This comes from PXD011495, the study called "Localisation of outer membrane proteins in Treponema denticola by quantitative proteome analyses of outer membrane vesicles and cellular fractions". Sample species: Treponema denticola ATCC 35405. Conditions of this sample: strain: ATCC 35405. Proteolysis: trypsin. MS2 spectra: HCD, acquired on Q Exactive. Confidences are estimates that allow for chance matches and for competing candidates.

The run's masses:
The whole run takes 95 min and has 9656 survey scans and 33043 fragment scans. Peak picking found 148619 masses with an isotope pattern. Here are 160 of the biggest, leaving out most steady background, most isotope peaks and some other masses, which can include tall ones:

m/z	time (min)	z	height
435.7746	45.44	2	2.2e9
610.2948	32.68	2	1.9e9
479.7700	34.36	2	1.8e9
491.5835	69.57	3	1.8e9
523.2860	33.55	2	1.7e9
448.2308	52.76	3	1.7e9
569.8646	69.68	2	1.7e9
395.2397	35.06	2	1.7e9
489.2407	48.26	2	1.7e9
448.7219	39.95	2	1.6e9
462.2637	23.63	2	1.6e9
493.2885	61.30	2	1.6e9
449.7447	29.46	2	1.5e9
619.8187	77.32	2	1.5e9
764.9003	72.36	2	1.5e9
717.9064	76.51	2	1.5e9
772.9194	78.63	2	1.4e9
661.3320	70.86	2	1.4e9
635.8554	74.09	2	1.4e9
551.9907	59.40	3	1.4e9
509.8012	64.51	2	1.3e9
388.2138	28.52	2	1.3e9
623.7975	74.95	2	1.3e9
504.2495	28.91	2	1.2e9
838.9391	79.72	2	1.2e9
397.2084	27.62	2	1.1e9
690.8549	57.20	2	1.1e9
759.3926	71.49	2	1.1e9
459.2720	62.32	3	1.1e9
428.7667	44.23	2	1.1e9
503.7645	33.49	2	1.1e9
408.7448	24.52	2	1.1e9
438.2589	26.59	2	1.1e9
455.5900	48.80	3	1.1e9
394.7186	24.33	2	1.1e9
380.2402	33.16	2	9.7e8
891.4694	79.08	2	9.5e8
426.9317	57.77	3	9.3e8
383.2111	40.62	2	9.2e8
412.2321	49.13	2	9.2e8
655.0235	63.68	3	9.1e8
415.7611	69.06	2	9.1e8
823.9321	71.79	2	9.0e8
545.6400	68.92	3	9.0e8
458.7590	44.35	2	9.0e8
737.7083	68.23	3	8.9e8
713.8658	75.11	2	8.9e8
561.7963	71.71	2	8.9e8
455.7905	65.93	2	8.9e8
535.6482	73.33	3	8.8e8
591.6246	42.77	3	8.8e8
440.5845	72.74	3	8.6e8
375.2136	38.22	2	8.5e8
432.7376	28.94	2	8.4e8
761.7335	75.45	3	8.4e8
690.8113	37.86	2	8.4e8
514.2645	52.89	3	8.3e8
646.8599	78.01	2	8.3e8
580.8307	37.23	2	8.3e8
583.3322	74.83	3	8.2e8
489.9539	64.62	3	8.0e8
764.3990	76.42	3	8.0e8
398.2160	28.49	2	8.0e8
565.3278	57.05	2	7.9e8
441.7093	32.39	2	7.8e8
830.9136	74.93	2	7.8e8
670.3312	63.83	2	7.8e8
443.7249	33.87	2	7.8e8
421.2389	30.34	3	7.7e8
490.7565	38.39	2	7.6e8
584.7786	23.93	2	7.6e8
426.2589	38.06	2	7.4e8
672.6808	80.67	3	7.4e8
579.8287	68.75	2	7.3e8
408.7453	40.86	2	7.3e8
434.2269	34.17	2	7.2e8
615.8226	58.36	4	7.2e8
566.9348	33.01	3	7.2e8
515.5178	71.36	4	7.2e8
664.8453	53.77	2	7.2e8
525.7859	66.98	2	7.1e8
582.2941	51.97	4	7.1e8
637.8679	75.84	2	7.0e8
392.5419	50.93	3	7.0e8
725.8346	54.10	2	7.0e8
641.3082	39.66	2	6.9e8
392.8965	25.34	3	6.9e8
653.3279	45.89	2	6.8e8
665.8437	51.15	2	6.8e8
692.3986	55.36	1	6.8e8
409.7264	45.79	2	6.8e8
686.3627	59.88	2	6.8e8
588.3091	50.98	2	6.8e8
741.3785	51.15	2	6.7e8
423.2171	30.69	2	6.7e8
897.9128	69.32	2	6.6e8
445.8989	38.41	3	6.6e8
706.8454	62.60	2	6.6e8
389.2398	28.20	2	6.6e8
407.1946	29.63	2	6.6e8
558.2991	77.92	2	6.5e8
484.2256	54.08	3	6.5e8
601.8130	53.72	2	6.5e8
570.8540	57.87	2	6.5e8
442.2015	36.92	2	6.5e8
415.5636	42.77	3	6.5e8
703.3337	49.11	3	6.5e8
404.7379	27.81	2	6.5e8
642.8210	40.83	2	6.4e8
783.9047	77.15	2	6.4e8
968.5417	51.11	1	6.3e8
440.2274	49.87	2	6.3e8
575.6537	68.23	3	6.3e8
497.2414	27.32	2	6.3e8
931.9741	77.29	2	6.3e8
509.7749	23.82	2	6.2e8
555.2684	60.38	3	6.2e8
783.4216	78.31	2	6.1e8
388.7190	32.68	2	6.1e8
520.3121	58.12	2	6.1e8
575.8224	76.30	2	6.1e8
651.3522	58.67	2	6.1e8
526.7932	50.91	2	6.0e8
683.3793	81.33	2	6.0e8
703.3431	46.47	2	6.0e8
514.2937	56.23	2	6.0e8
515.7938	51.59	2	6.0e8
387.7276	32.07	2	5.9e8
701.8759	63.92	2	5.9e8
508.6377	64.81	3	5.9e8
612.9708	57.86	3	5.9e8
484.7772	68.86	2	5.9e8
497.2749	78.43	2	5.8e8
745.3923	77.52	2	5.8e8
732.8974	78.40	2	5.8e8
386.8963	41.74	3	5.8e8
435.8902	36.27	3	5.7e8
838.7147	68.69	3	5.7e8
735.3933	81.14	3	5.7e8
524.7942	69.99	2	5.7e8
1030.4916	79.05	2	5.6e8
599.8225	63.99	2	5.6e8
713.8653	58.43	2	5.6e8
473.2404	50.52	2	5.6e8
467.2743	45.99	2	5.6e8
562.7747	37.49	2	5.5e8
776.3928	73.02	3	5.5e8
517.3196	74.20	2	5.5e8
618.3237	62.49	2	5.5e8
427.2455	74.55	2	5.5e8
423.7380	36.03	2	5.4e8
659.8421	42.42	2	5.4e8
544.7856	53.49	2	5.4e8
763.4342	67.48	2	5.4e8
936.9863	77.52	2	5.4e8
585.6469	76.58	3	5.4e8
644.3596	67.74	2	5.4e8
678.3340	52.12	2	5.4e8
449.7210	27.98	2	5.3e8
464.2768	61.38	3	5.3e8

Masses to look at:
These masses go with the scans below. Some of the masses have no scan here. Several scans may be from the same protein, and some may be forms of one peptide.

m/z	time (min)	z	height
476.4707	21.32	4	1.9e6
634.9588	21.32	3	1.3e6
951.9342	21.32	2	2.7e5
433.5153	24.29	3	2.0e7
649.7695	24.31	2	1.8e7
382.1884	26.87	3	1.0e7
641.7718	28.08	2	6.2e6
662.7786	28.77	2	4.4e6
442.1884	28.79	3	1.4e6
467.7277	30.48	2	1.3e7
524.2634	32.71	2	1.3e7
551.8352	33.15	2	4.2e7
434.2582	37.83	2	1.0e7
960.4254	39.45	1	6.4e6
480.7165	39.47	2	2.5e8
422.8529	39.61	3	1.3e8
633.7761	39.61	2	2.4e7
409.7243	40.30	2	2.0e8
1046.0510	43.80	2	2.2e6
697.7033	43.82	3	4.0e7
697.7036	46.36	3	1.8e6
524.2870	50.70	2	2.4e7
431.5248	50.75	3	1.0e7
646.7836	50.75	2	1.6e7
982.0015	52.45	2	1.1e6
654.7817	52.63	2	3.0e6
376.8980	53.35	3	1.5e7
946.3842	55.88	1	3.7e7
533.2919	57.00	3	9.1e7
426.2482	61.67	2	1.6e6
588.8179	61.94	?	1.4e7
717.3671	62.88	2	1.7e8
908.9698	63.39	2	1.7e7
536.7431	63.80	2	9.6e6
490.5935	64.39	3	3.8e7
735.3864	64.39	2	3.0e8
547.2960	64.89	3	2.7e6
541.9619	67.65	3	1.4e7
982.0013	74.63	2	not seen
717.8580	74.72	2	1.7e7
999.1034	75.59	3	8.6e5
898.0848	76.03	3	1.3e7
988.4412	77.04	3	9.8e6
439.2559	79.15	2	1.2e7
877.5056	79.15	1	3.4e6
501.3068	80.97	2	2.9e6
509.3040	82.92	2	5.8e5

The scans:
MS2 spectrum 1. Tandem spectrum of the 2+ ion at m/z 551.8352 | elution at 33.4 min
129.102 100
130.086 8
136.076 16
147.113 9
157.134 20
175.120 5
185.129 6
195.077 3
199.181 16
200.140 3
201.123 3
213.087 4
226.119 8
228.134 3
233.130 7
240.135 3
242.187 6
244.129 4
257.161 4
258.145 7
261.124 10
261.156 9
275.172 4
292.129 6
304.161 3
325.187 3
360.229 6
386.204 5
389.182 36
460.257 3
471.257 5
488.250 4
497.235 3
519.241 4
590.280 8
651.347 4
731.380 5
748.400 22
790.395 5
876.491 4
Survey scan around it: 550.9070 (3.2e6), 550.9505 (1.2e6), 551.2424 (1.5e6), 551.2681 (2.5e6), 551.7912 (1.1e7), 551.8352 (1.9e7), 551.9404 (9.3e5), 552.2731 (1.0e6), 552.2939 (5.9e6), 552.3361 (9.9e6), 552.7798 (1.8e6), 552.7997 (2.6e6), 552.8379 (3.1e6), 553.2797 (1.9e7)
Peaks accounted for: 147.113: y1, 261.156: y2, 651.347: y5, 748.400: y6, 876.491: y7, 129.102: y1-H2O, 130.086: y1-NH3, 244.129: y2-NH3, 471.257: y4-NH3, 731.380: y6-NH3, 199.181: a2, 389.182: internal PYQ, 488.250: internal PYQV, 136.076: Y immonium
What it could be:
1. LLKPYQVNK (prob. 0.98)

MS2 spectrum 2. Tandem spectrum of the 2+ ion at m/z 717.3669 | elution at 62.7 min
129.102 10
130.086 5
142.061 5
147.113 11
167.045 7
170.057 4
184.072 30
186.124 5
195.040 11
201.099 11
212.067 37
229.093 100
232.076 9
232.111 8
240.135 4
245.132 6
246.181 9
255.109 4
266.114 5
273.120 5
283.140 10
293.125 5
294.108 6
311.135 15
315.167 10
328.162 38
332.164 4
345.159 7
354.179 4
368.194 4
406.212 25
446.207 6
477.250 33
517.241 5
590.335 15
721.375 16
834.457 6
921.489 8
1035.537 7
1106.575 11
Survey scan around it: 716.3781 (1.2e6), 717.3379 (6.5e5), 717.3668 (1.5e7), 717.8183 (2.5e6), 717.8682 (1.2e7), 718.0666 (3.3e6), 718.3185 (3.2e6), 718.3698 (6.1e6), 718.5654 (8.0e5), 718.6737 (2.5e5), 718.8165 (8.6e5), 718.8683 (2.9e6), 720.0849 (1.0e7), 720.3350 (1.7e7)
Peaks accounted for: 147.113: y1, 246.181: y2, 406.212: y3, 477.250: y4, 590.335: y5, 721.375: y6, 834.457: y7, 921.489: y8, 1035.537: y9, 1106.575: y10, 229.093: b2, 328.162: b3, 129.102: y1-H2O, 130.086: y1-NH3, 212.067: b2-NH3, 311.135: b3-NH3, 201.099: a2, 232.076: internal AC(+57.02), 245.132: internal LM, 255.109: internal ANS-H2O, 273.120: internal ANS, 315.167: internal NSL, 332.164: internal SLM, 345.159: internal IAC(+57.02), 446.207: internal NSLM
What it could be:
1. NNVANSLMIAC(+57.02)VK (prob. 0.99)

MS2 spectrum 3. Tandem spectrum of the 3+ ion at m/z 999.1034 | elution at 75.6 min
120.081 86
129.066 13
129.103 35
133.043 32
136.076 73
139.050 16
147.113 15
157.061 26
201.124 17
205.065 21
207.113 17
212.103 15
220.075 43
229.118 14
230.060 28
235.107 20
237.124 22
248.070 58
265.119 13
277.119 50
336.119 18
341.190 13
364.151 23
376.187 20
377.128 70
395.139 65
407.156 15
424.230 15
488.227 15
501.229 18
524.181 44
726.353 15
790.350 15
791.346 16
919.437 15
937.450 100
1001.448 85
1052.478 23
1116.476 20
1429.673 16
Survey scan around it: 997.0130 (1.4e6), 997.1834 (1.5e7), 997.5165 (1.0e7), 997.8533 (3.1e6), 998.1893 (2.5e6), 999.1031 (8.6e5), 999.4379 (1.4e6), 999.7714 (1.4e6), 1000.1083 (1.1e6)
Peaks accounted for: 147.113: y1, 341.190: y3, 488.227: y4, 790.350: y7, 1001.448: y9, 501.229: y9(2+), 1116.476: y10, 248.070: b2, 395.139: b3, 524.181: b4, 129.103: y1-H2O, 424.230: y4-CH4SO, 726.353: y7-CH4SO, 937.450: y9-CH4SO, 1052.478: y10-CH4SO, 1429.673: y13-CH4SO, 230.060: b2-H2O, 377.128: b3-H2O, 133.043: a1, 220.075: a2, 129.066: internal AG, 201.124: internal VT, 205.065: internal GM(+15.99), 207.113: internal SF-CO, 212.103: internal PN, 229.118: internal EV, 235.107: internal SF, 237.124: internal TY-CO, 265.119: internal TY, 277.119: internal FE, 336.119: internal GYD, 364.151: internal SFE, 376.187: internal FEV, 407.156: internal AGYD, 120.081: F immonium, 136.076: Y immonium
What it could be:
1. C(+57.02)SFEVAGYDLGM(+15.99)GVTYLDPNSSQM(+15.99)GHK (prob. 0.90)

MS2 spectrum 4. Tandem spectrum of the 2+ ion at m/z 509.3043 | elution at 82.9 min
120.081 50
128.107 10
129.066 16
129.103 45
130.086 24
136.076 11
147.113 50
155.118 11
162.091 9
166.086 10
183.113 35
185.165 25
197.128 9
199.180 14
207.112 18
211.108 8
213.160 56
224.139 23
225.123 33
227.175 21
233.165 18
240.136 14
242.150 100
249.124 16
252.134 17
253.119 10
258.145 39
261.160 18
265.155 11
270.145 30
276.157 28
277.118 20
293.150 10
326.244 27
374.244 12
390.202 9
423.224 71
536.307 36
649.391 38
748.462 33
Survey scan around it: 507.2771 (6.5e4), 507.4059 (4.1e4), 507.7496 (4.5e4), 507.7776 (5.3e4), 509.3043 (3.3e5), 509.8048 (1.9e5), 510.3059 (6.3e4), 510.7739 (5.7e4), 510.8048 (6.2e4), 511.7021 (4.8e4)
Peaks accounted for: 147.113: y1, 276.157: y2, 423.224: y3, 536.307: y4, 649.391: y5, 748.462: y6, 270.145: b2, 129.103: y1-H2O, 130.086: y1-NH3, 258.145: y2-H2O, 252.134: b2-H2O, 253.119: b2-NH3, 129.066: a1, 242.150: a2, 185.165: internal IV-CO, 199.180: internal LL-CO, 213.160: internal IV, 227.175: internal LL, 233.165: internal LF-CO, 249.124: internal FE-CO, 261.160: internal LF, 277.118: internal FE, 326.244: internal IVL, 374.244: internal LLF, 390.202: internal LFE, 120.081: F immonium
What it could be:
1. (+42.01)-NIVLLFEK (prob. 0.75)

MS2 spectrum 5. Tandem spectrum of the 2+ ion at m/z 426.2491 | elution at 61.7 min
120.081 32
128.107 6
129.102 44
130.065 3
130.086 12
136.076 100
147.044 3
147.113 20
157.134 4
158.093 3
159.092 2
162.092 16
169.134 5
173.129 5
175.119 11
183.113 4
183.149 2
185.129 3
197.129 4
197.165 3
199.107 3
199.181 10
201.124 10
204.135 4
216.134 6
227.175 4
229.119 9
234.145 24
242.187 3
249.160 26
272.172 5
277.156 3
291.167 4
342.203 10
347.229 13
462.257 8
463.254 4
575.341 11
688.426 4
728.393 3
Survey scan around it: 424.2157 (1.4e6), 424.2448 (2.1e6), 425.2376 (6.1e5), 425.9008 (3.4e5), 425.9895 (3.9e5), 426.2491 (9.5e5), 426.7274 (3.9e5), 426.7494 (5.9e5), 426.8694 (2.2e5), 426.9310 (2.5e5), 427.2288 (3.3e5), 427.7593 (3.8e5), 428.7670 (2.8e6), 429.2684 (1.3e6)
Peaks accounted for: 147.113: y1, 234.145: y2, 347.229: y3, 462.257: y4, 575.341: y5, 688.426: y6, 277.156: b2, 129.102: y1-H2O, 130.086: y1-NH3, 216.134: y2-H2O, 249.160: a2, 173.129: internal LS-CO, 183.113: internal LS-H2O, 199.181: internal LL-CO, 201.124: internal LS, 227.175: internal LL, 229.119: internal LD, 342.203: internal LLD, 136.076: Y immonium
What it could be:
1. YLLDLSK (prob. 0.99)

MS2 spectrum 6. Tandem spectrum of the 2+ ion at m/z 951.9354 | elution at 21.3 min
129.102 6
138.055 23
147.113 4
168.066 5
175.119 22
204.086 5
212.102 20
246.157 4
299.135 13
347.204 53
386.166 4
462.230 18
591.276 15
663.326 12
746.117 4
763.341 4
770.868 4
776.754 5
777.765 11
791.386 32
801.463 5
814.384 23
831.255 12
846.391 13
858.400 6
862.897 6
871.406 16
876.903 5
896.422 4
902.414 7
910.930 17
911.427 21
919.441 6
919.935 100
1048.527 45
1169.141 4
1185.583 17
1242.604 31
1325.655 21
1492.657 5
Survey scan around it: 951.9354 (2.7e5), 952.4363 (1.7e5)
Peaks accounted for: 175.119: y1, 246.157: y2, 347.204: y3, 462.230: y4, 591.276: y5, 791.386: y7, 1048.527: y9, 1185.583: y10, 1242.604: y11, 846.391: y15(2+), 212.102: b2, 299.135: b3, 386.166: b4, 902.414: y8-H2O, 814.384: y15-CH4SO(2+), 919.441: b9-CH4SO, 1492.657: b14-CH4SO, 919.935: p-CH4SO(2+)
What it could be:
1. PNSSQM(+15.99)GHKESIEDTAR (prob. 0.99)

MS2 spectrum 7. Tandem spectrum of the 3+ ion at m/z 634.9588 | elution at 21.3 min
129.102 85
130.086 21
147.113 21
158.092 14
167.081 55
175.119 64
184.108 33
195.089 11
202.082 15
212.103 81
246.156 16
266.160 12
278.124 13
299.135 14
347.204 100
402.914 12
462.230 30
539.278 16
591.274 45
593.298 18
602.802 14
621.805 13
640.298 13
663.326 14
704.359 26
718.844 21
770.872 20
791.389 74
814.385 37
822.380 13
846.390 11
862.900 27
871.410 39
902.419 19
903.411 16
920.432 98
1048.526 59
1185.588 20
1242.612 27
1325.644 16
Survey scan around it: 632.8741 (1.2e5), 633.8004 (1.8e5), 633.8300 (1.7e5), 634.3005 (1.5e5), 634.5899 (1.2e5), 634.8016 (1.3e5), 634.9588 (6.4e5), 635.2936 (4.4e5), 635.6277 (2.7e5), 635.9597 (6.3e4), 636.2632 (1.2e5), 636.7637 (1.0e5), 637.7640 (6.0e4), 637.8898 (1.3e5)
Same neutral mass as scan 6, at another charge and at about the same time. Shared peaks include that scan's y3, y4, y5, y7, y9, y10, y11 and y15(2+).
Peaks accounted for: 175.119: y1, 246.156: y2, 347.204: y3, 462.230: y4, 591.274: y5, 704.359: y6, 791.389: y7, 920.432: y8, 1048.526: y9, 1185.588: y10, 593.298: y10(2+), 1242.612: y11, 621.805: y11(2+), 846.390: y15(2+), 903.411: y16(2+), 212.103: b2, 299.135: b3, 158.092: y1-NH3, 902.419: y8-H2O, 1325.644: y12-CH4SO, 814.385: y15-CH4SO(2+), 871.410: y16-CH4SO(2+), 184.108: a2, 195.089: internal GH, 202.082: internal NS, 266.160: internal HK
What it could be:
1. PNSSQM(+15.99)GHKESIEDTAR (prob. 0.99)

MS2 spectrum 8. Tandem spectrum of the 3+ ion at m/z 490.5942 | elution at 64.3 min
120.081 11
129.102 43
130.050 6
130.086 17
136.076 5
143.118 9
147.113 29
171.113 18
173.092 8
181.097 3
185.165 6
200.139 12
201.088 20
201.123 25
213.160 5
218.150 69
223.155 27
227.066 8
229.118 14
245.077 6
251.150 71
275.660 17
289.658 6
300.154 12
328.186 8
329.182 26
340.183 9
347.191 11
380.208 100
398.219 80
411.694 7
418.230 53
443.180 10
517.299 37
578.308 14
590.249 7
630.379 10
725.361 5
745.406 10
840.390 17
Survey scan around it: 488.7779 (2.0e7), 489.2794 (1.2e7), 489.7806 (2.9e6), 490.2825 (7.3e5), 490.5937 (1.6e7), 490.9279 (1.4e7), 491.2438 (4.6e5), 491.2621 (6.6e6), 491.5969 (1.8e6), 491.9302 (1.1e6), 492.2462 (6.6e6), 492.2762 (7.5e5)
Peaks accounted for: 147.113: y1, 218.150: y2, 347.191: y3, 418.230: y4, 517.299: y5, 630.379: y6, 745.406: y7, 251.150: b2, 398.219: b3, 725.361: b6, 840.390: b7, 129.102: y1-H2O, 130.086: y1-NH3, 200.139: y2-H2O, 201.123: y2-NH3, 329.182: y3-H2O, 380.208: b3-H2O, 578.308: b5-H2O, 289.658: b5-H2O(2+), 411.694: b7-H2O(2+), 223.155: a2, 143.118: internal VA-CO, 171.113: internal VA, 173.092: internal AE-CO, 185.165: internal LV-CO, 201.088: internal AE, 213.160: internal LV, 227.066: internal ED-H2O, 229.118: internal DL, 245.077: internal ED, 300.154: internal VAE, 328.186: internal DLV, 443.180: internal PTED, 120.081: F immonium
What it could be:
1. HLFPTEDLVAEAK (prob. 0.99)

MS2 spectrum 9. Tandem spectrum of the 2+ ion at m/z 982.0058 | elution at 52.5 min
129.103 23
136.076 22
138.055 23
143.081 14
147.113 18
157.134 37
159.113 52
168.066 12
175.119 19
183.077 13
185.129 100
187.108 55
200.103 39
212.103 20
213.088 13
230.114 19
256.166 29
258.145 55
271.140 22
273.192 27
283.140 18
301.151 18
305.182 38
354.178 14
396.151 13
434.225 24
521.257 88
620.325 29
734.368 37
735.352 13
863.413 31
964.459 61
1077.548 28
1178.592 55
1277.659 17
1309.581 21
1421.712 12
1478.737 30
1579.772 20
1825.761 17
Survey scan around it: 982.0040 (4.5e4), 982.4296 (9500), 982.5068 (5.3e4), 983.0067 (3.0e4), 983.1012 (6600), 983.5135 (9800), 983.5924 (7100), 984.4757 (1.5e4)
Peaks accounted for: 147.113: y1, 305.182: y3, 434.225: y4, 521.257: y5, 620.325: y6, 734.368: y7, 863.413: y8, 964.459: y9, 1077.548: y10, 1178.592: y11, 1277.659: y12, 1421.712: y14, 1478.737: y15, 1579.772: y16, 185.129: b2, 256.166: b3, 129.103: y1-H2O, 157.134: a2, 143.081: internal AA, 159.113: internal SV-CO, 187.108: internal SV, 200.103: internal AQ, 212.103: internal QT-H2O, 230.114: internal QT, 271.140: internal AAQ, 283.140: internal AQT-H2O, 301.151: internal AQT
What it could be:
1. IAAQTGGSVTLTENVSEGTK (prob. 0.99)

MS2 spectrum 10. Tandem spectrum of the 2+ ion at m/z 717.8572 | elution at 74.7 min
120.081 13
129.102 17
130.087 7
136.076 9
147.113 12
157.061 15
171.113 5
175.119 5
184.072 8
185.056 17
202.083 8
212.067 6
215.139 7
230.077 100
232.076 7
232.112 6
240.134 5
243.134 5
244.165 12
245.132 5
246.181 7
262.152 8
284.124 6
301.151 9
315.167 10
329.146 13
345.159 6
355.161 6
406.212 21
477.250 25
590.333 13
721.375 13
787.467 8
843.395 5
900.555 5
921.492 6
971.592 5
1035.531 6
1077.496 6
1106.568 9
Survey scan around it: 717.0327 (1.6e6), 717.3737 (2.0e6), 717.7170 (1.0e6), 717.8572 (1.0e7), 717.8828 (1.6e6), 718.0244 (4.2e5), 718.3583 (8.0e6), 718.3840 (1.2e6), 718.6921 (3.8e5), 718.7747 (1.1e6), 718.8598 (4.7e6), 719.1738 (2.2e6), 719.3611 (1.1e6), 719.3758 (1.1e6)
Relative to scan 2, this peptide measures about 0.98 Da heavier. Recurring here: scan 2's y2, y3, y4, y5, y6, y8, y9 and y10. Moved by the same mass: scan 2's b2 to 230.077, b3 to 329.146.
Peaks accounted for: 147.113: y1, 246.181: y2, 406.212: y3, 477.250: y4, 590.333: y5, 721.375: y6, 921.492: y8, 1035.531: y9, 1106.568: y10, 230.077: b2, 329.146: b3, 129.102: y1-H2O, 130.087: y1-NH3, 212.067: b2-H2O, 202.083: a2, 301.151: a3, 171.113: internal VA, 232.076: internal AC(+57.02), 245.132: internal LM, 315.167: internal NSL, 345.159: internal IAC(+57.02)
What it could be:
1. N(+0.98)NVANSLMIAC(+57.02)VK (prob. 0.55)
2. NN(+0.98)VANSLMIAC(+57.02)VK (prob. 0.45)

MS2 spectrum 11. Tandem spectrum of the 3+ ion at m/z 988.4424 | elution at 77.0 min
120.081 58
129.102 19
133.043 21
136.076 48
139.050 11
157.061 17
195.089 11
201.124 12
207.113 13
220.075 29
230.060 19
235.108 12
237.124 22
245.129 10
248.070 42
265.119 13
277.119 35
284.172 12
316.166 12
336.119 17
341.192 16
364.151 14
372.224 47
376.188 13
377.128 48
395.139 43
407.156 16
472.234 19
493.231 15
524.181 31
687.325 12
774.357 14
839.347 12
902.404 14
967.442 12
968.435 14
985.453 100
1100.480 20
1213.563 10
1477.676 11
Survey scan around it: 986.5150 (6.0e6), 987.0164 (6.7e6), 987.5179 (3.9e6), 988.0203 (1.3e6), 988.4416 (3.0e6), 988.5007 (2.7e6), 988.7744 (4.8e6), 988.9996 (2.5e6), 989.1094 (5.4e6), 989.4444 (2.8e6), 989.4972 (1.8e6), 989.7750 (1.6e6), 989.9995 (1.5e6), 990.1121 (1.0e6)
Compared with scan 3, the neutral mass is about 31.98 Da lighter. Shared peaks include scan 3's b2, b3, b4 and y3.
Peaks accounted for: 284.172: y2, 341.192: y3, 472.234: y4, 687.325: y6, 774.357: y7, 985.453: y9, 493.231: y9(2+), 1100.480: y10, 1213.563: y11, 1477.676: y13, 248.070: b2, 395.139: b3, 524.181: b4, 129.102: y1-H2O, 967.442: y9-H2O, 968.435: y9-NH3, 902.404: y17-H2O(2+), 230.060: b2-H2O, 377.128: b3-H2O, 133.043: a1, 220.075: a2, 195.089: internal GH, 201.124: internal VT, 207.113: internal SF-CO, 235.108: internal SF, 237.124: internal TY-CO, 265.119: internal TY, 277.119: internal FE, 336.119: internal GYD, 364.151: internal SFE, 376.188: internal FEV, 407.156: internal AGYD, 120.081: F immonium, 136.076: Y immonium
What it could be:
1. C(+57.02)SFEVAGYDLGMGVTYLDPNSSQMGHK (prob. 0.90)

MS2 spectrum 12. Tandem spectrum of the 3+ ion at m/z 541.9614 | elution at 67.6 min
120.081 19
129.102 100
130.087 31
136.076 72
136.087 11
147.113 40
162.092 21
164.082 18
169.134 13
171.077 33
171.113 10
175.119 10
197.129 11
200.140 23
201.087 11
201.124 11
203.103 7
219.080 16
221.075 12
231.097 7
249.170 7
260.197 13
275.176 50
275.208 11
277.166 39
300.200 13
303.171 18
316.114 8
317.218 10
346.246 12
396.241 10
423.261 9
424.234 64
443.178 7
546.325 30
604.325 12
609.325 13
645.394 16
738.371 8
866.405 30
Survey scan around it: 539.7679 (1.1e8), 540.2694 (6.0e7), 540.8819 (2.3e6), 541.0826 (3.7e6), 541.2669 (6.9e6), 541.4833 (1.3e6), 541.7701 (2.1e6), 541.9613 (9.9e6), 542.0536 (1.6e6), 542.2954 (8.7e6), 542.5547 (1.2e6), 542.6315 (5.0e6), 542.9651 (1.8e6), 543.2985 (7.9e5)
Peaks accounted for: 147.113: y1, 275.208: y2, 346.246: y3, 546.325: y5, 645.394: y6, 164.082: b1, 277.166: b2, 424.234: b3, 866.405: b7, 129.102: y1-H2O, 130.087: y1-NH3, 604.325: b5-H2O, 136.087: a1, 249.170: a2, 396.241: a3, 171.113: internal VA, 200.140: internal AK, 201.087: internal AE, 203.103: internal TE-CO, 231.097: internal TE, 443.178: internal PTED, 120.081: F immonium
What it could be:
1. (+26.02)-HLFPTEDLVAEAKK (prob. 0.85)

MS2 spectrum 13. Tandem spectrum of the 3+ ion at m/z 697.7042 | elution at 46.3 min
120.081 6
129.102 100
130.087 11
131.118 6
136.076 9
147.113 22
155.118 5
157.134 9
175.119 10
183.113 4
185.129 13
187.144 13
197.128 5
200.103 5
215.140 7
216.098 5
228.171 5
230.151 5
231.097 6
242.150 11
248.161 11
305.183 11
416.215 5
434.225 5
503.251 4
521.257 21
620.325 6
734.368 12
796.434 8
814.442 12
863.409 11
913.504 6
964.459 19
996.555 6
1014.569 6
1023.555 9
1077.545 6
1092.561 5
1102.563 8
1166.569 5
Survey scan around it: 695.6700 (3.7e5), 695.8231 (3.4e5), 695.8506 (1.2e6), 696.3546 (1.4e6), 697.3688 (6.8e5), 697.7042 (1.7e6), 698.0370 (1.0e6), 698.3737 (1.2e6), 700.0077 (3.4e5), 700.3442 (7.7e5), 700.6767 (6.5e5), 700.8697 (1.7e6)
Relative to scan 9, this peptide measures about 128.09 Da heavier. Shared peaks include scan 9's y3, y4, y5, y6, y7, y8, y9 and y10.
Peaks accounted for: 147.113: y1, 248.161: y2, 305.183: y3, 434.225: y4, 521.257: y5, 620.325: y6, 734.368: y7, 863.409: y8, 964.459: y9, 1077.545: y10, 814.442: b9, 913.504: b10, 129.102: y1-H2O, 130.087: y1-NH3, 230.151: y2-H2O, 416.215: y4-H2O, 503.251: y5-H2O, 796.434: b9-H2O, 996.555: b11-H2O, 157.134: internal IA-CO, 185.129: internal IA, 187.144: internal TL-CO, 197.128: internal TL-H2O, 200.103: internal AQ, 215.140: internal TL, 216.098: internal TGG, 231.097: internal TE
What it could be:
1. KIAAQTGGSVTLTENVSEGTK (prob. 0.99)

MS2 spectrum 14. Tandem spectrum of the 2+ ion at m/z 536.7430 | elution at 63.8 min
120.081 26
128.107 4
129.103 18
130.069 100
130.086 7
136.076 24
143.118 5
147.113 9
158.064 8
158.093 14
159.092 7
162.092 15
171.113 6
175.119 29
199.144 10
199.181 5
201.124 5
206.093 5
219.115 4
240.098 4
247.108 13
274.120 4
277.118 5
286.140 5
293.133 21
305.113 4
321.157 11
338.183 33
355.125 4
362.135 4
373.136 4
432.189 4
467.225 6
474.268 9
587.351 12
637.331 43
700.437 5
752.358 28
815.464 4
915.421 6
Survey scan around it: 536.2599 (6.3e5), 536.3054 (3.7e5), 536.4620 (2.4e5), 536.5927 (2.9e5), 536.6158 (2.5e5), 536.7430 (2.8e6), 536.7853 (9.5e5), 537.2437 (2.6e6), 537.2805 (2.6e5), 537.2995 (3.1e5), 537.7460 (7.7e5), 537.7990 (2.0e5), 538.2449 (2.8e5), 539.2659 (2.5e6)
Peaks accounted for: 175.119: y1, 338.183: y2, 467.225: y3, 637.331: y5, 752.358: y6, 915.421: y7, 158.064: b1, 158.093: y1-NH3, 321.157: y2-NH3, 130.069: a1, 293.133: a2, 143.118: internal GI-CO, 171.113: internal GI, 286.140: internal DGI, 136.076: Y immonium
What it could be:
1. (+26.02)-MYDGIEYR (prob. 0.90)

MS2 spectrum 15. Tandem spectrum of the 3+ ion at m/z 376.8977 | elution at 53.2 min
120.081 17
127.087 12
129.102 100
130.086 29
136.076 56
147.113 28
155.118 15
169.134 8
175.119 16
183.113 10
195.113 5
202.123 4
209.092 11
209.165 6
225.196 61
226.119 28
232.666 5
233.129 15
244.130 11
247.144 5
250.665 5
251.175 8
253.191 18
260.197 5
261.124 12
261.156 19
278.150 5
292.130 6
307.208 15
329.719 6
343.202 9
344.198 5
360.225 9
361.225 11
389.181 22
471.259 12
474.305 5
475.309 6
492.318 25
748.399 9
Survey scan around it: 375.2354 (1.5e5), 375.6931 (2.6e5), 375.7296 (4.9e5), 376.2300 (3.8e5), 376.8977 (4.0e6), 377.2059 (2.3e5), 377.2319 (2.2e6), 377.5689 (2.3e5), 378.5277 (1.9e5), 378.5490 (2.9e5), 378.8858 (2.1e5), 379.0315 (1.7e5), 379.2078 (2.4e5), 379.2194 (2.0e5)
Relative to scan 1, the neutral mass is about 26.02 Da heavier. Shared peaks include that scan's y1, y2 and y6.
Peaks accounted for: 147.113: y1, 261.156: y2, 360.225: y3, 748.399: y6, 253.191: b2, 129.102: y1-H2O, 130.086: y1-NH3, 244.130: y2-NH3, 343.202: y3-NH3, 471.259: y4-NH3, 225.196: a2, 389.181: internal PYQ, 136.076: Y immonium
What it could be:
1. (+26.02)-LLKPYQVNK (prob. 0.75)

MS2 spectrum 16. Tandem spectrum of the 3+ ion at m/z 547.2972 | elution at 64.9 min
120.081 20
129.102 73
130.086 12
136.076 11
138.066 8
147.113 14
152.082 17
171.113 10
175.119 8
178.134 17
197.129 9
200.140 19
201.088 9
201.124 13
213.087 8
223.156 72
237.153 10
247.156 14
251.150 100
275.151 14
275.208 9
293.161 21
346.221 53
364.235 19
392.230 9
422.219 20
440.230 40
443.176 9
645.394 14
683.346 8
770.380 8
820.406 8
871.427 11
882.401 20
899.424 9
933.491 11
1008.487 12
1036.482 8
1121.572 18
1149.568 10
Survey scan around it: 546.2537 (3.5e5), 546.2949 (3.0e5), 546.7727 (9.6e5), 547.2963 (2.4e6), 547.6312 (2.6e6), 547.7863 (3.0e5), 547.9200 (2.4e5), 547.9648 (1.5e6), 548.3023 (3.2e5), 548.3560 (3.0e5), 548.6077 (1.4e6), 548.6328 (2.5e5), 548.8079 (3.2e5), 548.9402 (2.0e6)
Peaks accounted for: 147.113: y1, 275.208: y2, 645.394: y6, 293.161: b2, 440.230: b3, 882.401: b7, 129.102: y1-H2O, 130.086: y1-NH3, 275.151: b2-H2O, 422.219: b3-H2O, 152.082: a1, 443.176: internal PTED, 120.081: F immonium
What it could be:
1. (+42.01)-HLFPTEDLVAEAKK (prob. 0.30)

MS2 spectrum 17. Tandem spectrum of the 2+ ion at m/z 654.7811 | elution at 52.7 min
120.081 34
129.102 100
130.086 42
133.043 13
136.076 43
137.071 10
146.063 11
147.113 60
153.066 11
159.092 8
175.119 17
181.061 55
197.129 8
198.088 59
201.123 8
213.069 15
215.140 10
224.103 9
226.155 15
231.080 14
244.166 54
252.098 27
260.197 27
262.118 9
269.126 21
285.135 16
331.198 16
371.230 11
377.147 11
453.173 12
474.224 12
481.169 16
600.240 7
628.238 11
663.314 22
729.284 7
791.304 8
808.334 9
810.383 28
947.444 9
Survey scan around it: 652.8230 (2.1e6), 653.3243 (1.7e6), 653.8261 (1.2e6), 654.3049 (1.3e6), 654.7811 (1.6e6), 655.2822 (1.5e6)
Peaks accounted for: 147.113: y1, 244.166: y2, 331.198: y3, 663.314: y6, 810.383: y7, 947.444: y8, 474.224: y8(2+), 231.080: b2, 129.102: y1-H2O, 130.086: y1-NH3, 226.155: y2-H2O, 213.069: b2-H2O, 481.169: b4-H2O, 628.238: b5-H2O, 729.284: b6-H2O, 146.063: a1, 285.135: internal HF, 120.081: F immonium, 133.043: C(cam) immonium
What it could be:
1. (+26.02)-M(+15.99)GMHFTAC(+57.02)SPK (prob. 0.80)
2. (+26.02)-MGM(+15.99)HFTAC(+57.02)SPK (prob. 0.05)

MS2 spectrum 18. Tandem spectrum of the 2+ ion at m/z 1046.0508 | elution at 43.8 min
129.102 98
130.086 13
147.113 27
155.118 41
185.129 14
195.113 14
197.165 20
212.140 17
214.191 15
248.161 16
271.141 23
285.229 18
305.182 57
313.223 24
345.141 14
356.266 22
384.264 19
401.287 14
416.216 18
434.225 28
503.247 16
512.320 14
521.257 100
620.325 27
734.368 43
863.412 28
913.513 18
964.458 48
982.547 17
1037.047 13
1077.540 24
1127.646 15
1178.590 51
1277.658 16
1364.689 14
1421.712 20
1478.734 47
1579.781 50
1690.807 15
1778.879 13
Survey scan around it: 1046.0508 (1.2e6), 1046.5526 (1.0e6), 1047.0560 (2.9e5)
Same neutral mass as scan 13, in a different charge state, but 3 min earlier. The peaks in common include that scan's y3, y4, y5, y6, y7, y8, y9 and y10.
Peaks accounted for: 147.113: y1, 248.161: y2, 305.182: y3, 434.225: y4, 521.257: y5, 620.325: y6, 734.368: y7, 863.412: y8, 964.458: y9, 1077.540: y10, 1178.590: y11, 1277.658: y12, 1364.689: y13, 1421.712: y14, 1478.734: y15, 1579.781: y16, 1778.879: y18, 313.223: b3, 384.264: b4, 512.320: b5, 913.513: b10, 1127.646: b12, 129.102: y1-H2O, 130.086: y1-NH3, 416.216: y4-H2O, 503.247: y5-H2O, 1690.807: y17-NH3, 214.191: a2, 285.229: a3, 356.266: a4, 1037.047: p-H2O(2+), 185.129: internal IA, 271.141: internal AAQ, 345.141: internal TEN
What it could be:
1. KIAAQTGGSVTLTENVSEGTK (prob. 0.99)

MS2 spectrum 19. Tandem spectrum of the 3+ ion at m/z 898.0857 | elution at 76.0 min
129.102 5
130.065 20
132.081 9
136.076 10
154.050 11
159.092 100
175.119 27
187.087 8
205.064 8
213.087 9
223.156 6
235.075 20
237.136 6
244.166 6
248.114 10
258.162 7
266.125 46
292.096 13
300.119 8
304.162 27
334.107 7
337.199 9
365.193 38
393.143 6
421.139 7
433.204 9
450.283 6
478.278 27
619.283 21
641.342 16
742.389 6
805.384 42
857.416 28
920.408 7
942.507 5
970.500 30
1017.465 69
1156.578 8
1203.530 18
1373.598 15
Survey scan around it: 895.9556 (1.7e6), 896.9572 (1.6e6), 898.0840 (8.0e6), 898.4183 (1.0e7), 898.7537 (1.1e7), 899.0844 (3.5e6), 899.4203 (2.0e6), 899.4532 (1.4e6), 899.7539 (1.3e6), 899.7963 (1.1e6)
Peaks accounted for: 175.119: y1, 304.162: y2, 433.204: y3, 619.283: y4, 805.384: y6, 920.408: y7, 1017.465: y8, 1203.530: y10, 266.125: b3, 365.193: b4, 478.278: b5, 641.342: b6, 742.389: b7, 857.416: b8, 970.500: b9, 1156.578: b10, 1373.598: y12-CH4SO, 248.114: b3-H2O, 337.199: a4, 450.283: a5, 942.507: a9, 205.064: internal M(+15.99)G, 213.087: internal PD, 235.075: internal SM(+15.99), 237.136: internal HV, 292.096: internal SM(+15.99)G, 300.119: internal PDS, 334.107: internal M(+15.99)GE, 421.139: internal SM(+15.99)GE, 136.076: Y immonium, 159.092: W immonium
What it could be:
1. GAHVLYTDIWVSM(+15.99)GEPDSVWEER (prob. 0.99)

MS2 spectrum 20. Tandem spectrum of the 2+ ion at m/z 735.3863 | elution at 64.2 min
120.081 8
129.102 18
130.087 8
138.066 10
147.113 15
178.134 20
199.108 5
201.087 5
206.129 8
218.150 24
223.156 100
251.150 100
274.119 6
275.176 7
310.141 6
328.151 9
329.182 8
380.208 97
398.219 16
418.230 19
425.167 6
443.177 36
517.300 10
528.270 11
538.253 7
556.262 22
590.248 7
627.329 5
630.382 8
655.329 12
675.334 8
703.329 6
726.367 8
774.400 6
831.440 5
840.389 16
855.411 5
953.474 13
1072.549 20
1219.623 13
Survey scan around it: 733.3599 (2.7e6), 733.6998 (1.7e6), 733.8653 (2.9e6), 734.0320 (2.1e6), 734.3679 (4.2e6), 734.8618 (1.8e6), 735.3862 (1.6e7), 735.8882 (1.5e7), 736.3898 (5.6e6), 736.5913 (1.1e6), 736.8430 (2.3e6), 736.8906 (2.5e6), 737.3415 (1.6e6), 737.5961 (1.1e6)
The same neutral mass as scan 8, at another charge and at about the same time. Recurring here: that scan's b2, b3, b7, y1, y2, y4, y5 and y6.
Peaks accounted for: 147.113: y1, 218.150: y2, 418.230: y4, 517.300: y5, 630.382: y6, 1072.549: y10, 1219.623: y11, 251.150: b2, 398.219: b3, 840.389: b7, 953.474: b8, 129.102: y1-H2O, 130.087: y1-NH3, 329.182: y3-H2O, 528.270: y10-NH3(2+), 380.208: b3-H2O, 223.156: a2, 199.108: internal PT, 201.087: internal AE, 310.141: internal PTE-H2O, 328.151: internal PTE, 443.177: internal PTED, 556.262: internal PTEDL, 655.329: internal PTEDLV, 120.081: F immonium
What it could be:
1. HLFPTEDLVAEAK (prob. 0.99)

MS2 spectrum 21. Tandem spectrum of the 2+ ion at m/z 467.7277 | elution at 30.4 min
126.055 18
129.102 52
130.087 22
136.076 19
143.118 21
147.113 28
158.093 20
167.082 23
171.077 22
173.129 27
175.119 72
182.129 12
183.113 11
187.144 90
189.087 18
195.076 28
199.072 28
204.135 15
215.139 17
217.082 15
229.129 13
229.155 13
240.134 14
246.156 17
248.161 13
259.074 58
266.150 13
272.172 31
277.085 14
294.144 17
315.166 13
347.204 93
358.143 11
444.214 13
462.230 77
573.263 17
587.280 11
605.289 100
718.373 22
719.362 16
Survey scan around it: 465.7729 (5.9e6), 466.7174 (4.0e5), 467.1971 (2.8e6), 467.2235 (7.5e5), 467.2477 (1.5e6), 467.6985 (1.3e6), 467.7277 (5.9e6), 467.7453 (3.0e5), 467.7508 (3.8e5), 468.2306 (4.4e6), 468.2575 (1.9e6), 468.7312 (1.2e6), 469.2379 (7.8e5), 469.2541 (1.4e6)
Relative to scan 7, this peptide measures about 968.41 Da lighter. Shared peaks include scan 7's y1, y2, y3 and y4.
Peaks accounted for: 175.119: y1, 246.156: y2, 347.204: y3, 462.230: y4, 605.289: y5, 718.373: y6, 217.082: b2, 158.093: y1-NH3, 229.129: y2-NH3, 587.280: y5-H2O, 294.144: y5-H2O(2+), 199.072: b2-H2O, 189.087: a2
What it could be:
1. ESIE(+14.02)DTAR (prob. 0.90)

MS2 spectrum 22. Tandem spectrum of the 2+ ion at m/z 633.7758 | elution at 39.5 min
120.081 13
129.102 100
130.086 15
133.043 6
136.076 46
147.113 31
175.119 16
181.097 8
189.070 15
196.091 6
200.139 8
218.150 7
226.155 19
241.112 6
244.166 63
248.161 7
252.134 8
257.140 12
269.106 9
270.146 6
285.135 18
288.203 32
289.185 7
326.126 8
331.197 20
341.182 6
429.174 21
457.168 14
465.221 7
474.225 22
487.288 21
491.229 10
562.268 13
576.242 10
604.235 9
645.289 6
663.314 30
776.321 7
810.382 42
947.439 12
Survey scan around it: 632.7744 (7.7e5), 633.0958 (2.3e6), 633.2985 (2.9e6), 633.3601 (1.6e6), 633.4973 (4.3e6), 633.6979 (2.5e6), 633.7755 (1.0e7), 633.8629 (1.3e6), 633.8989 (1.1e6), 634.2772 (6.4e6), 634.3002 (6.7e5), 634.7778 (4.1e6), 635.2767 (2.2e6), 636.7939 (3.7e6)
Peaks accounted for: 147.113: y1, 244.166: y2, 331.197: y3, 491.229: y4, 562.268: y5, 663.314: y6, 810.382: y7, 947.439: y8, 474.225: y8(2+), 189.070: b2, 457.168: b4, 604.235: b5, 776.321: b7, 129.102: y1-H2O, 130.086: y1-NH3, 226.155: y2-H2O, 465.221: y8-H2O(2+), 429.174: a4, 576.242: a5, 241.112: internal MH-CO, 257.140: internal HF-CO, 269.106: internal MH, 285.135: internal HF, 326.126: internal GMH, 120.081: F immonium, 133.043: C(cam) immonium
What it could be:
1. MGMHFTAC(+57.02)SPK (prob. 0.99)

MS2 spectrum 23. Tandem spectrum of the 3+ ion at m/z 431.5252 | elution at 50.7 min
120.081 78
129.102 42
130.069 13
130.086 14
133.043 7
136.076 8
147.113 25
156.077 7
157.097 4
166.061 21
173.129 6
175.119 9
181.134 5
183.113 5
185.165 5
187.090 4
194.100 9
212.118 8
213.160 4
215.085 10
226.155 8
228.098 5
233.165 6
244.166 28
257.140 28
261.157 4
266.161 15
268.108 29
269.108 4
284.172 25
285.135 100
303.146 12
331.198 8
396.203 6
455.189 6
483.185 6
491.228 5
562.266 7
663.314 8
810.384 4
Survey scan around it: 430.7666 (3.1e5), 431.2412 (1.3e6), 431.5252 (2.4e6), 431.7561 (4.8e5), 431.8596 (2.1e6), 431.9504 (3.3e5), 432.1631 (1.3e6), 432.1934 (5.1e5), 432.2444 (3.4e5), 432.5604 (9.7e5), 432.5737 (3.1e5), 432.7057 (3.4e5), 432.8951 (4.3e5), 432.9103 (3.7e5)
Compared with scan 22, this peptide measures about 26.02 Da heavier. Recurring here: scan 22's y1, y2, y3, y4, y5, y6 and y7. Moved by the same mass: that scan's b2 to 215.085, b4 to 483.185.
Peaks accounted for: 147.113: y1, 244.166: y2, 331.198: y3, 491.228: y4, 562.266: y5, 663.314: y6, 810.384: y7, 215.085: b2, 483.185: b4, 129.102: y1-H2O, 130.086: y1-NH3, 226.155: y2-H2O, 157.097: y3-H2O(2+), 130.069: a1, 187.090: a2, 455.189: a4, 120.081: F immonium, 133.043: C(cam) immonium
What it could be:
1. (+26.02)-MGMHFTAC(+57.02)SPK (prob. 0.85)

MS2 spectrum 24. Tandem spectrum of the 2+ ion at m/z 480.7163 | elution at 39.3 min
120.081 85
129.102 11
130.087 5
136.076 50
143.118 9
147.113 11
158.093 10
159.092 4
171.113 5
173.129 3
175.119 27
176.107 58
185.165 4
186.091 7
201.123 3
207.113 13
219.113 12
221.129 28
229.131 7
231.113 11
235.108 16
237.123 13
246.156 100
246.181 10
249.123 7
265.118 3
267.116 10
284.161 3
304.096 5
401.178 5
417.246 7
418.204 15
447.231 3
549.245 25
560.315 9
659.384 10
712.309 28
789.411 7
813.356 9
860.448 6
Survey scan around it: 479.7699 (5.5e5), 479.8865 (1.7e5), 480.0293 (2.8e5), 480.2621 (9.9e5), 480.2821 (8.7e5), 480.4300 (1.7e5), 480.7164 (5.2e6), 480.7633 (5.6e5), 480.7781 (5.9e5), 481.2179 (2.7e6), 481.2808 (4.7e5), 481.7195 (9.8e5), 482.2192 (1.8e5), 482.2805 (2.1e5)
Peaks accounted for: 175.119: y1, 246.156: y2, 418.204: y4, 549.245: y5, 712.309: y6, 813.356: y7, 249.123: b2, 158.093: y1-NH3, 229.131: y2-NH3, 401.178: y4-NH3, 231.113: b2-H2O, 221.129: a2, 237.123: internal TY-CO, 265.118: internal TY, 304.096: internal MGD, 120.081: F immonium, 136.076: Y immonium
What it could be:
1. FTYMGDAR (prob. 0.99)

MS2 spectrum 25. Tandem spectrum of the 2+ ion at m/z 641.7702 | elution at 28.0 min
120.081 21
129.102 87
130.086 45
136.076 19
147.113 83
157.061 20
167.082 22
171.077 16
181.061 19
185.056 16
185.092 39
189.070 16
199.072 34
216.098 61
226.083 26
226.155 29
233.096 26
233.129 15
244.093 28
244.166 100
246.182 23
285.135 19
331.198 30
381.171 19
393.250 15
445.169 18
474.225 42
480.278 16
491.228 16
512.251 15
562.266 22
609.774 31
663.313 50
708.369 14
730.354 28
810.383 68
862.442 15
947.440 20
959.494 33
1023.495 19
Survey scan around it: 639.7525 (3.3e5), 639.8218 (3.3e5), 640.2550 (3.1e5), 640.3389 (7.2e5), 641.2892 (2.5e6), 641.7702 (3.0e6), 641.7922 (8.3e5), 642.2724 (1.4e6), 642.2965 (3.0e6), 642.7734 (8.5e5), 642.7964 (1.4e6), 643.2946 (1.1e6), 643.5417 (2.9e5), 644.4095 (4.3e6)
Against scan 22, the neutral mass is about 15.99 Da heavier. The peaks in common include scan 22's y2, y3, y4, y5, y6, y7, y8 and y8(2+).
Peaks accounted for: 147.113: y1, 244.166: y2, 331.198: y3, 491.228: y4, 562.266: y5, 663.313: y6, 810.383: y7, 947.440: y8, 474.225: y8(2+), 189.070: b2, 129.102: y1-H2O, 130.086: y1-NH3, 226.155: y2-H2O, 609.774: p-CH4SO(2+), 167.082: internal SP-H2O, 185.092: internal SP, 285.135: internal HF, 120.081: F immonium
What it could be:
1. MGM(+15.99)HFTAC(+57.02)SPK (prob. 0.60)
2. M(+15.99)GMHFTAC(+57.02)SPK (prob. 0.30)

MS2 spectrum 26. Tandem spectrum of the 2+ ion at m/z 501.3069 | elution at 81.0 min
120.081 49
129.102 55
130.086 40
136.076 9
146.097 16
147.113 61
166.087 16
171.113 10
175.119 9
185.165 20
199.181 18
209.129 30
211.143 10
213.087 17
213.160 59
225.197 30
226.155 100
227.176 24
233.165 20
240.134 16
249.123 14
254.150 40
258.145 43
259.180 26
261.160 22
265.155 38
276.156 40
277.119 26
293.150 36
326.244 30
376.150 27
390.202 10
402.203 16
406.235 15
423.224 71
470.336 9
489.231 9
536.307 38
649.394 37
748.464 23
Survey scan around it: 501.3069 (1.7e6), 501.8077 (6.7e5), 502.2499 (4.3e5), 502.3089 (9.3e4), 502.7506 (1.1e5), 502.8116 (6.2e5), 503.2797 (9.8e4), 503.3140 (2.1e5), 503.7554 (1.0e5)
Peaks accounted for: 147.113: y1, 276.156: y2, 423.224: y3, 536.307: y4, 649.394: y5, 748.464: y6, 254.150: b2, 129.102: y1-H2O, 130.086: y1-NH3, 258.145: y2-H2O, 226.155: a2, 185.165: internal IV-CO, 199.181: internal LL-CO, 213.160: internal IV, 227.176: internal LL, 233.165: internal LF-CO, 249.123: internal FE-CO, 261.160: internal LF, 277.119: internal FE, 326.244: internal IVL, 390.202: internal LFE, 120.081: F immonium
What it could be:
1. (+26.02)-NIVLLFEK (prob. 0.85)

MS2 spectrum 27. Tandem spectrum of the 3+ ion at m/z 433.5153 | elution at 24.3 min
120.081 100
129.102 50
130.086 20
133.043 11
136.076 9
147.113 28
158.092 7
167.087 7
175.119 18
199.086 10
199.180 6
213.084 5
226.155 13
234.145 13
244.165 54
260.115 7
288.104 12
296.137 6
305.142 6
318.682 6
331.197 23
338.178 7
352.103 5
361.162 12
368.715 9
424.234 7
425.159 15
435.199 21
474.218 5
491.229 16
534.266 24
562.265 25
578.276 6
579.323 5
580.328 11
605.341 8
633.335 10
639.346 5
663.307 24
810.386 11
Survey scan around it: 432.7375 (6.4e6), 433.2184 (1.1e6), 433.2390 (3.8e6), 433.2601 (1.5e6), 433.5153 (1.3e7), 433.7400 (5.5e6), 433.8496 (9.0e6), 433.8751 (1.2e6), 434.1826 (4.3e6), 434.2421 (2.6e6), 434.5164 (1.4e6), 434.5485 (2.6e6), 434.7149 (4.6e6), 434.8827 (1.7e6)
Compared with scan 22, this peptide measures about 31.99 Da heavier. Recurring here: that scan's y1, y2, y3, y4, y5, y6, y7 and y8(2+).
Peaks accounted for: 147.113: y1, 244.165: y2, 331.197: y3, 491.229: y4, 562.265: y5, 663.307: y6, 810.386: y7, 474.218: y8(2+), 352.103: b3, 129.102: y1-H2O, 130.086: y1-NH3, 226.155: y2-H2O, 288.104: b3-CH4SO, 425.159: b4-CH4SO, 120.081: F immonium, 133.043: C(cam) immonium
What it could be:
1. M(+15.99)GM(+15.99)HFTAC(+57.02)SPK (prob. 0.99)

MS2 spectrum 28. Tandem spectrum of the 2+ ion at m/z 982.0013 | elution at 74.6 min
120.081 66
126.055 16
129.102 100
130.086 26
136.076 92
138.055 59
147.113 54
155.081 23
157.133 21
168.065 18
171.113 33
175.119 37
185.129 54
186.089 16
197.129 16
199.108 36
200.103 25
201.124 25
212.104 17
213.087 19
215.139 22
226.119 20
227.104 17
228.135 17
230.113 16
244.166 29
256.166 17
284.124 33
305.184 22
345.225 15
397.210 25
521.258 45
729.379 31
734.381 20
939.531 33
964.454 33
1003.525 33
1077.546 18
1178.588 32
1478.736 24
The same precursor as scan 9, but 22 min later. Shared peaks include scan 9's b3, y1, y3, y5, y9, y10, y11 and y15.
Peaks accounted for: 147.113: y1, 305.184: y3, 521.258: y5, 964.454: y9, 1077.546: y10, 1178.588: y11, 1478.736: y15, 185.129: b2, 256.166: b3, 129.102: y1-H2O, 130.086: y1-NH3, 157.133: a2
What it could be:
1. IAAQTGGSVTLTENVSEGTK (prob. 0.99)

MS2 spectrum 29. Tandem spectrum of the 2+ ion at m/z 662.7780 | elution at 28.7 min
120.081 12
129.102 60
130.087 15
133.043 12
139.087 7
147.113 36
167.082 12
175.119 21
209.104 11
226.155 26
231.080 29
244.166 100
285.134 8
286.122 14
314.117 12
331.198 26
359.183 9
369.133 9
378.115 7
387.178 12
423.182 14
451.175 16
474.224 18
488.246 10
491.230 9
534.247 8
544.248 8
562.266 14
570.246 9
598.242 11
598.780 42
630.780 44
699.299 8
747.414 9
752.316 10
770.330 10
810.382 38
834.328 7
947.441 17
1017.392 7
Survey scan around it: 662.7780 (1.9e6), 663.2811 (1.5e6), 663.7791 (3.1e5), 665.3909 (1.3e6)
Compared with scan 27, the neutral mass is about 26.02 Da heavier. Recurring here: scan 27's y1, y2, y3, y4, y5, y7 and y8(2+). Shifted by that mass: scan 27's b3 to 378.115.
Peaks accounted for: 147.113: y1, 244.166: y2, 331.198: y3, 491.230: y4, 562.266: y5, 810.382: y7, 947.441: y8, 474.224: y8(2+), 231.080: b2, 378.115: b3, 834.328: b7, 129.102: y1-H2O, 130.087: y1-NH3, 226.155: y2-H2O, 314.117: b3-CH4SO, 451.175: b4-CH4SO, 598.242: b5-CH4SO, 770.330: b7-CH4SO, 1017.392: b9-CH4SO, 630.780: p-CH4SO(2+), 285.134: internal HF, 120.081: F immonium, 133.043: C(cam) immonium
What it could be:
1. (+42.01)-MGM(+15.99)HFTAC(+57.02)SPK (prob. 0.85)

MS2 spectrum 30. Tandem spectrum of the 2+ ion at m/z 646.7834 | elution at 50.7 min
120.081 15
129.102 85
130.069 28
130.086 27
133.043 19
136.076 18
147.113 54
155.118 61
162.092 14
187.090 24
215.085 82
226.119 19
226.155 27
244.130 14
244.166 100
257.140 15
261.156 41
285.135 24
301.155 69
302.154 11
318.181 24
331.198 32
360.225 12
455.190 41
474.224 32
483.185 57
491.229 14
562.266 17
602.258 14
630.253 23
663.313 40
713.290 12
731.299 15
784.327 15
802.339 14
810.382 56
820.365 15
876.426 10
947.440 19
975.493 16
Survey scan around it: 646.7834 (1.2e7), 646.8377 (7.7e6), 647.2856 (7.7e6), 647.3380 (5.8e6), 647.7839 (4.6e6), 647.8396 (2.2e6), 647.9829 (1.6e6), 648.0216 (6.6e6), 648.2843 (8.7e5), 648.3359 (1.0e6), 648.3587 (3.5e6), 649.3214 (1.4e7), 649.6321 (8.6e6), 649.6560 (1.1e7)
Same neutral mass as scan 23, in a different charge state and at about the same time. The peaks in common include that scan's b4, y1, y2, y3, y4, y5, y6 and y7.
Peaks accounted for: 147.113: y1, 244.166: y2, 331.198: y3, 491.229: y4, 562.266: y5, 663.313: y6, 810.382: y7, 947.440: y8, 474.224: y8(2+), 215.085: b2, 483.185: b4, 630.253: b5, 731.299: b6, 802.339: b7, 129.102: y1-H2O, 130.086: y1-NH3, 226.155: y2-H2O, 713.290: b6-H2O, 784.327: b7-H2O, 130.069: a1, 187.090: a2, 455.190: a4, 602.258: a5, 257.140: internal HF-CO, 285.135: internal HF, 120.081: F immonium, 133.043: C(cam) immonium
What it could be:
1. (+26.02)-MGMHFTAC(+57.02)SPK (prob. 0.90)

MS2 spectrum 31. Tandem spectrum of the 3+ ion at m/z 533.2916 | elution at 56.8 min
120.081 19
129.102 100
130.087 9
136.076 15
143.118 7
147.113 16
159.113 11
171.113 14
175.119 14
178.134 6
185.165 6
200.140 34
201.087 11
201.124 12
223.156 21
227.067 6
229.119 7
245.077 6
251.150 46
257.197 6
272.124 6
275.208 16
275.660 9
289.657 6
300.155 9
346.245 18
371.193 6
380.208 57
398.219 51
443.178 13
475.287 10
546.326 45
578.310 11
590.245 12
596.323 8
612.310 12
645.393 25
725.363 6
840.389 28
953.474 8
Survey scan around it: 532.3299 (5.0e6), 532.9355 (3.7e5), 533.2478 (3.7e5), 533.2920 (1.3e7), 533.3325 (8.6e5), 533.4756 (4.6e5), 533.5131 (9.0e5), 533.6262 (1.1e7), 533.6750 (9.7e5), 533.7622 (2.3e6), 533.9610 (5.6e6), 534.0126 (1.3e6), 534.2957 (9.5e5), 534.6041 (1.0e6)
Against scan 12, the neutral mass is about 26.01 Da lighter. Shared peaks include scan 12's y1, y2, y3, y5 and y6. Shifted by that mass: that scan's b2 to 251.150, b3 to 398.219, b7 to 840.389.
Peaks accounted for: 147.113: y1, 275.208: y2, 346.245: y3, 475.287: y4, 546.326: y5, 645.393: y6, 251.150: b2, 398.219: b3, 596.323: b5, 725.363: b6, 840.389: b7, 953.474: b8, 129.102: y1-H2O, 130.087: y1-NH3, 257.197: y2-H2O, 380.208: b3-H2O, 578.310: b5-H2O, 289.657: b5-H2O(2+), 223.156: a2, 143.118: internal VA-CO, 171.113: internal VA, 200.140: internal AK, 201.087: internal AE, 201.124: internal DL-CO, 227.067: internal ED-H2O, 229.119: internal DL, 245.077: internal ED, 272.124: internal AEA, 300.155: internal VAE, 371.193: internal VAEA, 443.178: internal PTED, 120.081: F immonium
What it could be:
1. HLFPTEDLVAEAKK (prob. 0.99)

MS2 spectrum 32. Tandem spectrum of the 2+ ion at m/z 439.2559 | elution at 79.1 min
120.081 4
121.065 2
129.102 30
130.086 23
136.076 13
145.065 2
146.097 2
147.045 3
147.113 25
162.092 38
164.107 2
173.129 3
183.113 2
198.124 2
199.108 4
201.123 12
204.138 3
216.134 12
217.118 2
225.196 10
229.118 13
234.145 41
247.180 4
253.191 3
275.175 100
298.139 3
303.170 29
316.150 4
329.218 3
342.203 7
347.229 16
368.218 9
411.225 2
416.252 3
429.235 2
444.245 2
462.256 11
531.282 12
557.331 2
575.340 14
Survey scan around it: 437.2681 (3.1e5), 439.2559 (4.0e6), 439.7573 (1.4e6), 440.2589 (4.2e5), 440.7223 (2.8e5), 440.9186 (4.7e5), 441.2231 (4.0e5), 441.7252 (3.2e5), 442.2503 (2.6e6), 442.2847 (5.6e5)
Against scan 5, the neutral mass is about 26.01 Da heavier. Shared peaks include that scan's y1, y2, y3, y4 and y5. Moved by the same mass: scan 5's b2 to 303.170.
Peaks accounted for: 147.113: y1, 234.145: y2, 347.229: y3, 462.256: y4, 575.340: y5, 303.170: b2, 416.252: b3, 531.282: b4, 129.102: y1-H2O, 130.086: y1-NH3, 216.134: y2-H2O, 217.118: y2-NH3, 329.218: y3-H2O, 444.245: y4-H2O, 557.331: y5-H2O, 162.092: a1, 275.175: a2, 173.129: internal LS-CO, 183.113: internal LS-H2O, 201.123: internal LS, 229.118: internal LD, 298.139: internal DLS-H2O, 316.150: internal DLS, 342.203: internal LLD, 429.235: internal LDLS, 136.076: Y immonium
What it could be:
1. (+26.02)-YLLDLSK (prob. 0.90)

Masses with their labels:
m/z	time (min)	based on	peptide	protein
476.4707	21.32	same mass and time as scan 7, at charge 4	PNSSQM(+15.99)GHKESIEDTAR	arcB
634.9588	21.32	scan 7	PNSSQM(+15.99)GHKESIEDTAR	arcB
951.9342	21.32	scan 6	PNSSQM(+15.99)GHKESIEDTAR	arcB
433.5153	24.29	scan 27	M(+15.99)GM(+15.99)HFTAC(+57.02)SPK	arcB
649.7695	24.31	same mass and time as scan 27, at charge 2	M(+15.99)GM(+15.99)HFTAC(+57.02)SPK	arcB
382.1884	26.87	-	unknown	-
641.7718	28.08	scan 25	MGM(+15.99)HFTAC(+57.02)SPK (site uncertain)	arcB
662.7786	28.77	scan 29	(+42.01)-MGM(+15.99)HFTAC(+57.02)SPK	arcB
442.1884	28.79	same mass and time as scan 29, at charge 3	(+42.01)-MGM(+15.99)HFTAC(+57.02)SPK	arcB
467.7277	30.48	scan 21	ESIE(+14.02)DTAR	arcB
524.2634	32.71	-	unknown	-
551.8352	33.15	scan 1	LLKPYQVNK	arcB
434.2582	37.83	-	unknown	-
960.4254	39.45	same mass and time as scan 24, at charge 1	FTYMGDAR	arcB
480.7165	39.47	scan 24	FTYMGDAR	arcB
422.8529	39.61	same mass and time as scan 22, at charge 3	MGMHFTAC(+57.02)SPK	arcB
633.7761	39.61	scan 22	MGMHFTAC(+57.02)SPK	arcB
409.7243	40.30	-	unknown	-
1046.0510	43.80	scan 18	KIAAQTGGSVTLTENVSEGTK	arcB
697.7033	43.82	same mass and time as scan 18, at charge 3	KIAAQTGGSVTLTENVSEGTK	arcB
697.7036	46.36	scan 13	KIAAQTGGSVTLTENVSEGTK	arcB
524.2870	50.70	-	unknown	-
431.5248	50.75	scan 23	(+26.02)-MGMHFTAC(+57.02)SPK	arcB
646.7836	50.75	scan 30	(+26.02)-MGMHFTAC(+57.02)SPK	arcB
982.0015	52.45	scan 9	IAAQTGGSVTLTENVSEGTK	arcB
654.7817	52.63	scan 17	(+26.02)-M(+15.99)GMHFTAC(+57.02)SPK (site uncertain)	arcB
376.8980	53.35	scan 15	(+26.02)-LLKPYQVNK (uncertain)	arcB, if the peptide is right
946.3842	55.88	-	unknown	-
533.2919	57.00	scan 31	HLFPTEDLVAEAKK	arcB
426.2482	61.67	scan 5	YLLDLSK	arcB
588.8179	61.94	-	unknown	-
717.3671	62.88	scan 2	NNVANSLMIAC(+57.02)VK	arcB
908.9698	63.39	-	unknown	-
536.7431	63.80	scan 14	(+26.02)-MYDGIEYR	arcB
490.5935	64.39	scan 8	HLFPTEDLVAEAK	arcB
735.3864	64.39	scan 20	HLFPTEDLVAEAK	arcB
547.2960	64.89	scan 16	(+42.01)-HLFPTEDLVAEAKK (only a guess)	arcB, if the peptide is right
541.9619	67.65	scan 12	(+26.02)-HLFPTEDLVAEAKK	arcB
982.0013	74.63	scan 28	IAAQTGGSVTLTENVSEGTK	arcB
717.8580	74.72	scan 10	N(+0.98)NVANSLMIAC(+57.02)VK (site uncertain)	arcB
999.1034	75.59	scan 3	C(+57.02)SFEVAGYDLGM(+15.99)GVTYLDPNSSQM(+15.99)GHK	arcB
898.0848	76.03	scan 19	GAHVLYTDIWVSM(+15.99)GEPDSVWEER	arcB
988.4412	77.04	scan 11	C(+57.02)SFEVAGYDLGMGVTYLDPNSSQMGHK	arcB
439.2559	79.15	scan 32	(+26.02)-YLLDLSK	arcB
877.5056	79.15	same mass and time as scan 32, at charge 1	(+26.02)-YLLDLSK	arcB
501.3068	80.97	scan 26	(+26.02)-NIVLLFEK	arcB
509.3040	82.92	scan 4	(+42.01)-NIVLLFEK (uncertain)	arcB, if the peptide is right

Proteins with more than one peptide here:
- Scans 1, 2, 3, 5, 6, 7, 8, 9, 10, 11, 12, 13, 14, 17, 18, 19, 20, 21, 22, 23, 24, 25, 26, 27, 28, 29, 30, 31 and 32: 15 peptides of Ornithine carbamoyltransferase, catabolic (arcB, Q73P70). These scans cover residues 31-37, 56-63, 70-104, 109-116, 166-254 and 257-265 of its 338 residues. Scans 4, 15 and 16 may belong here too.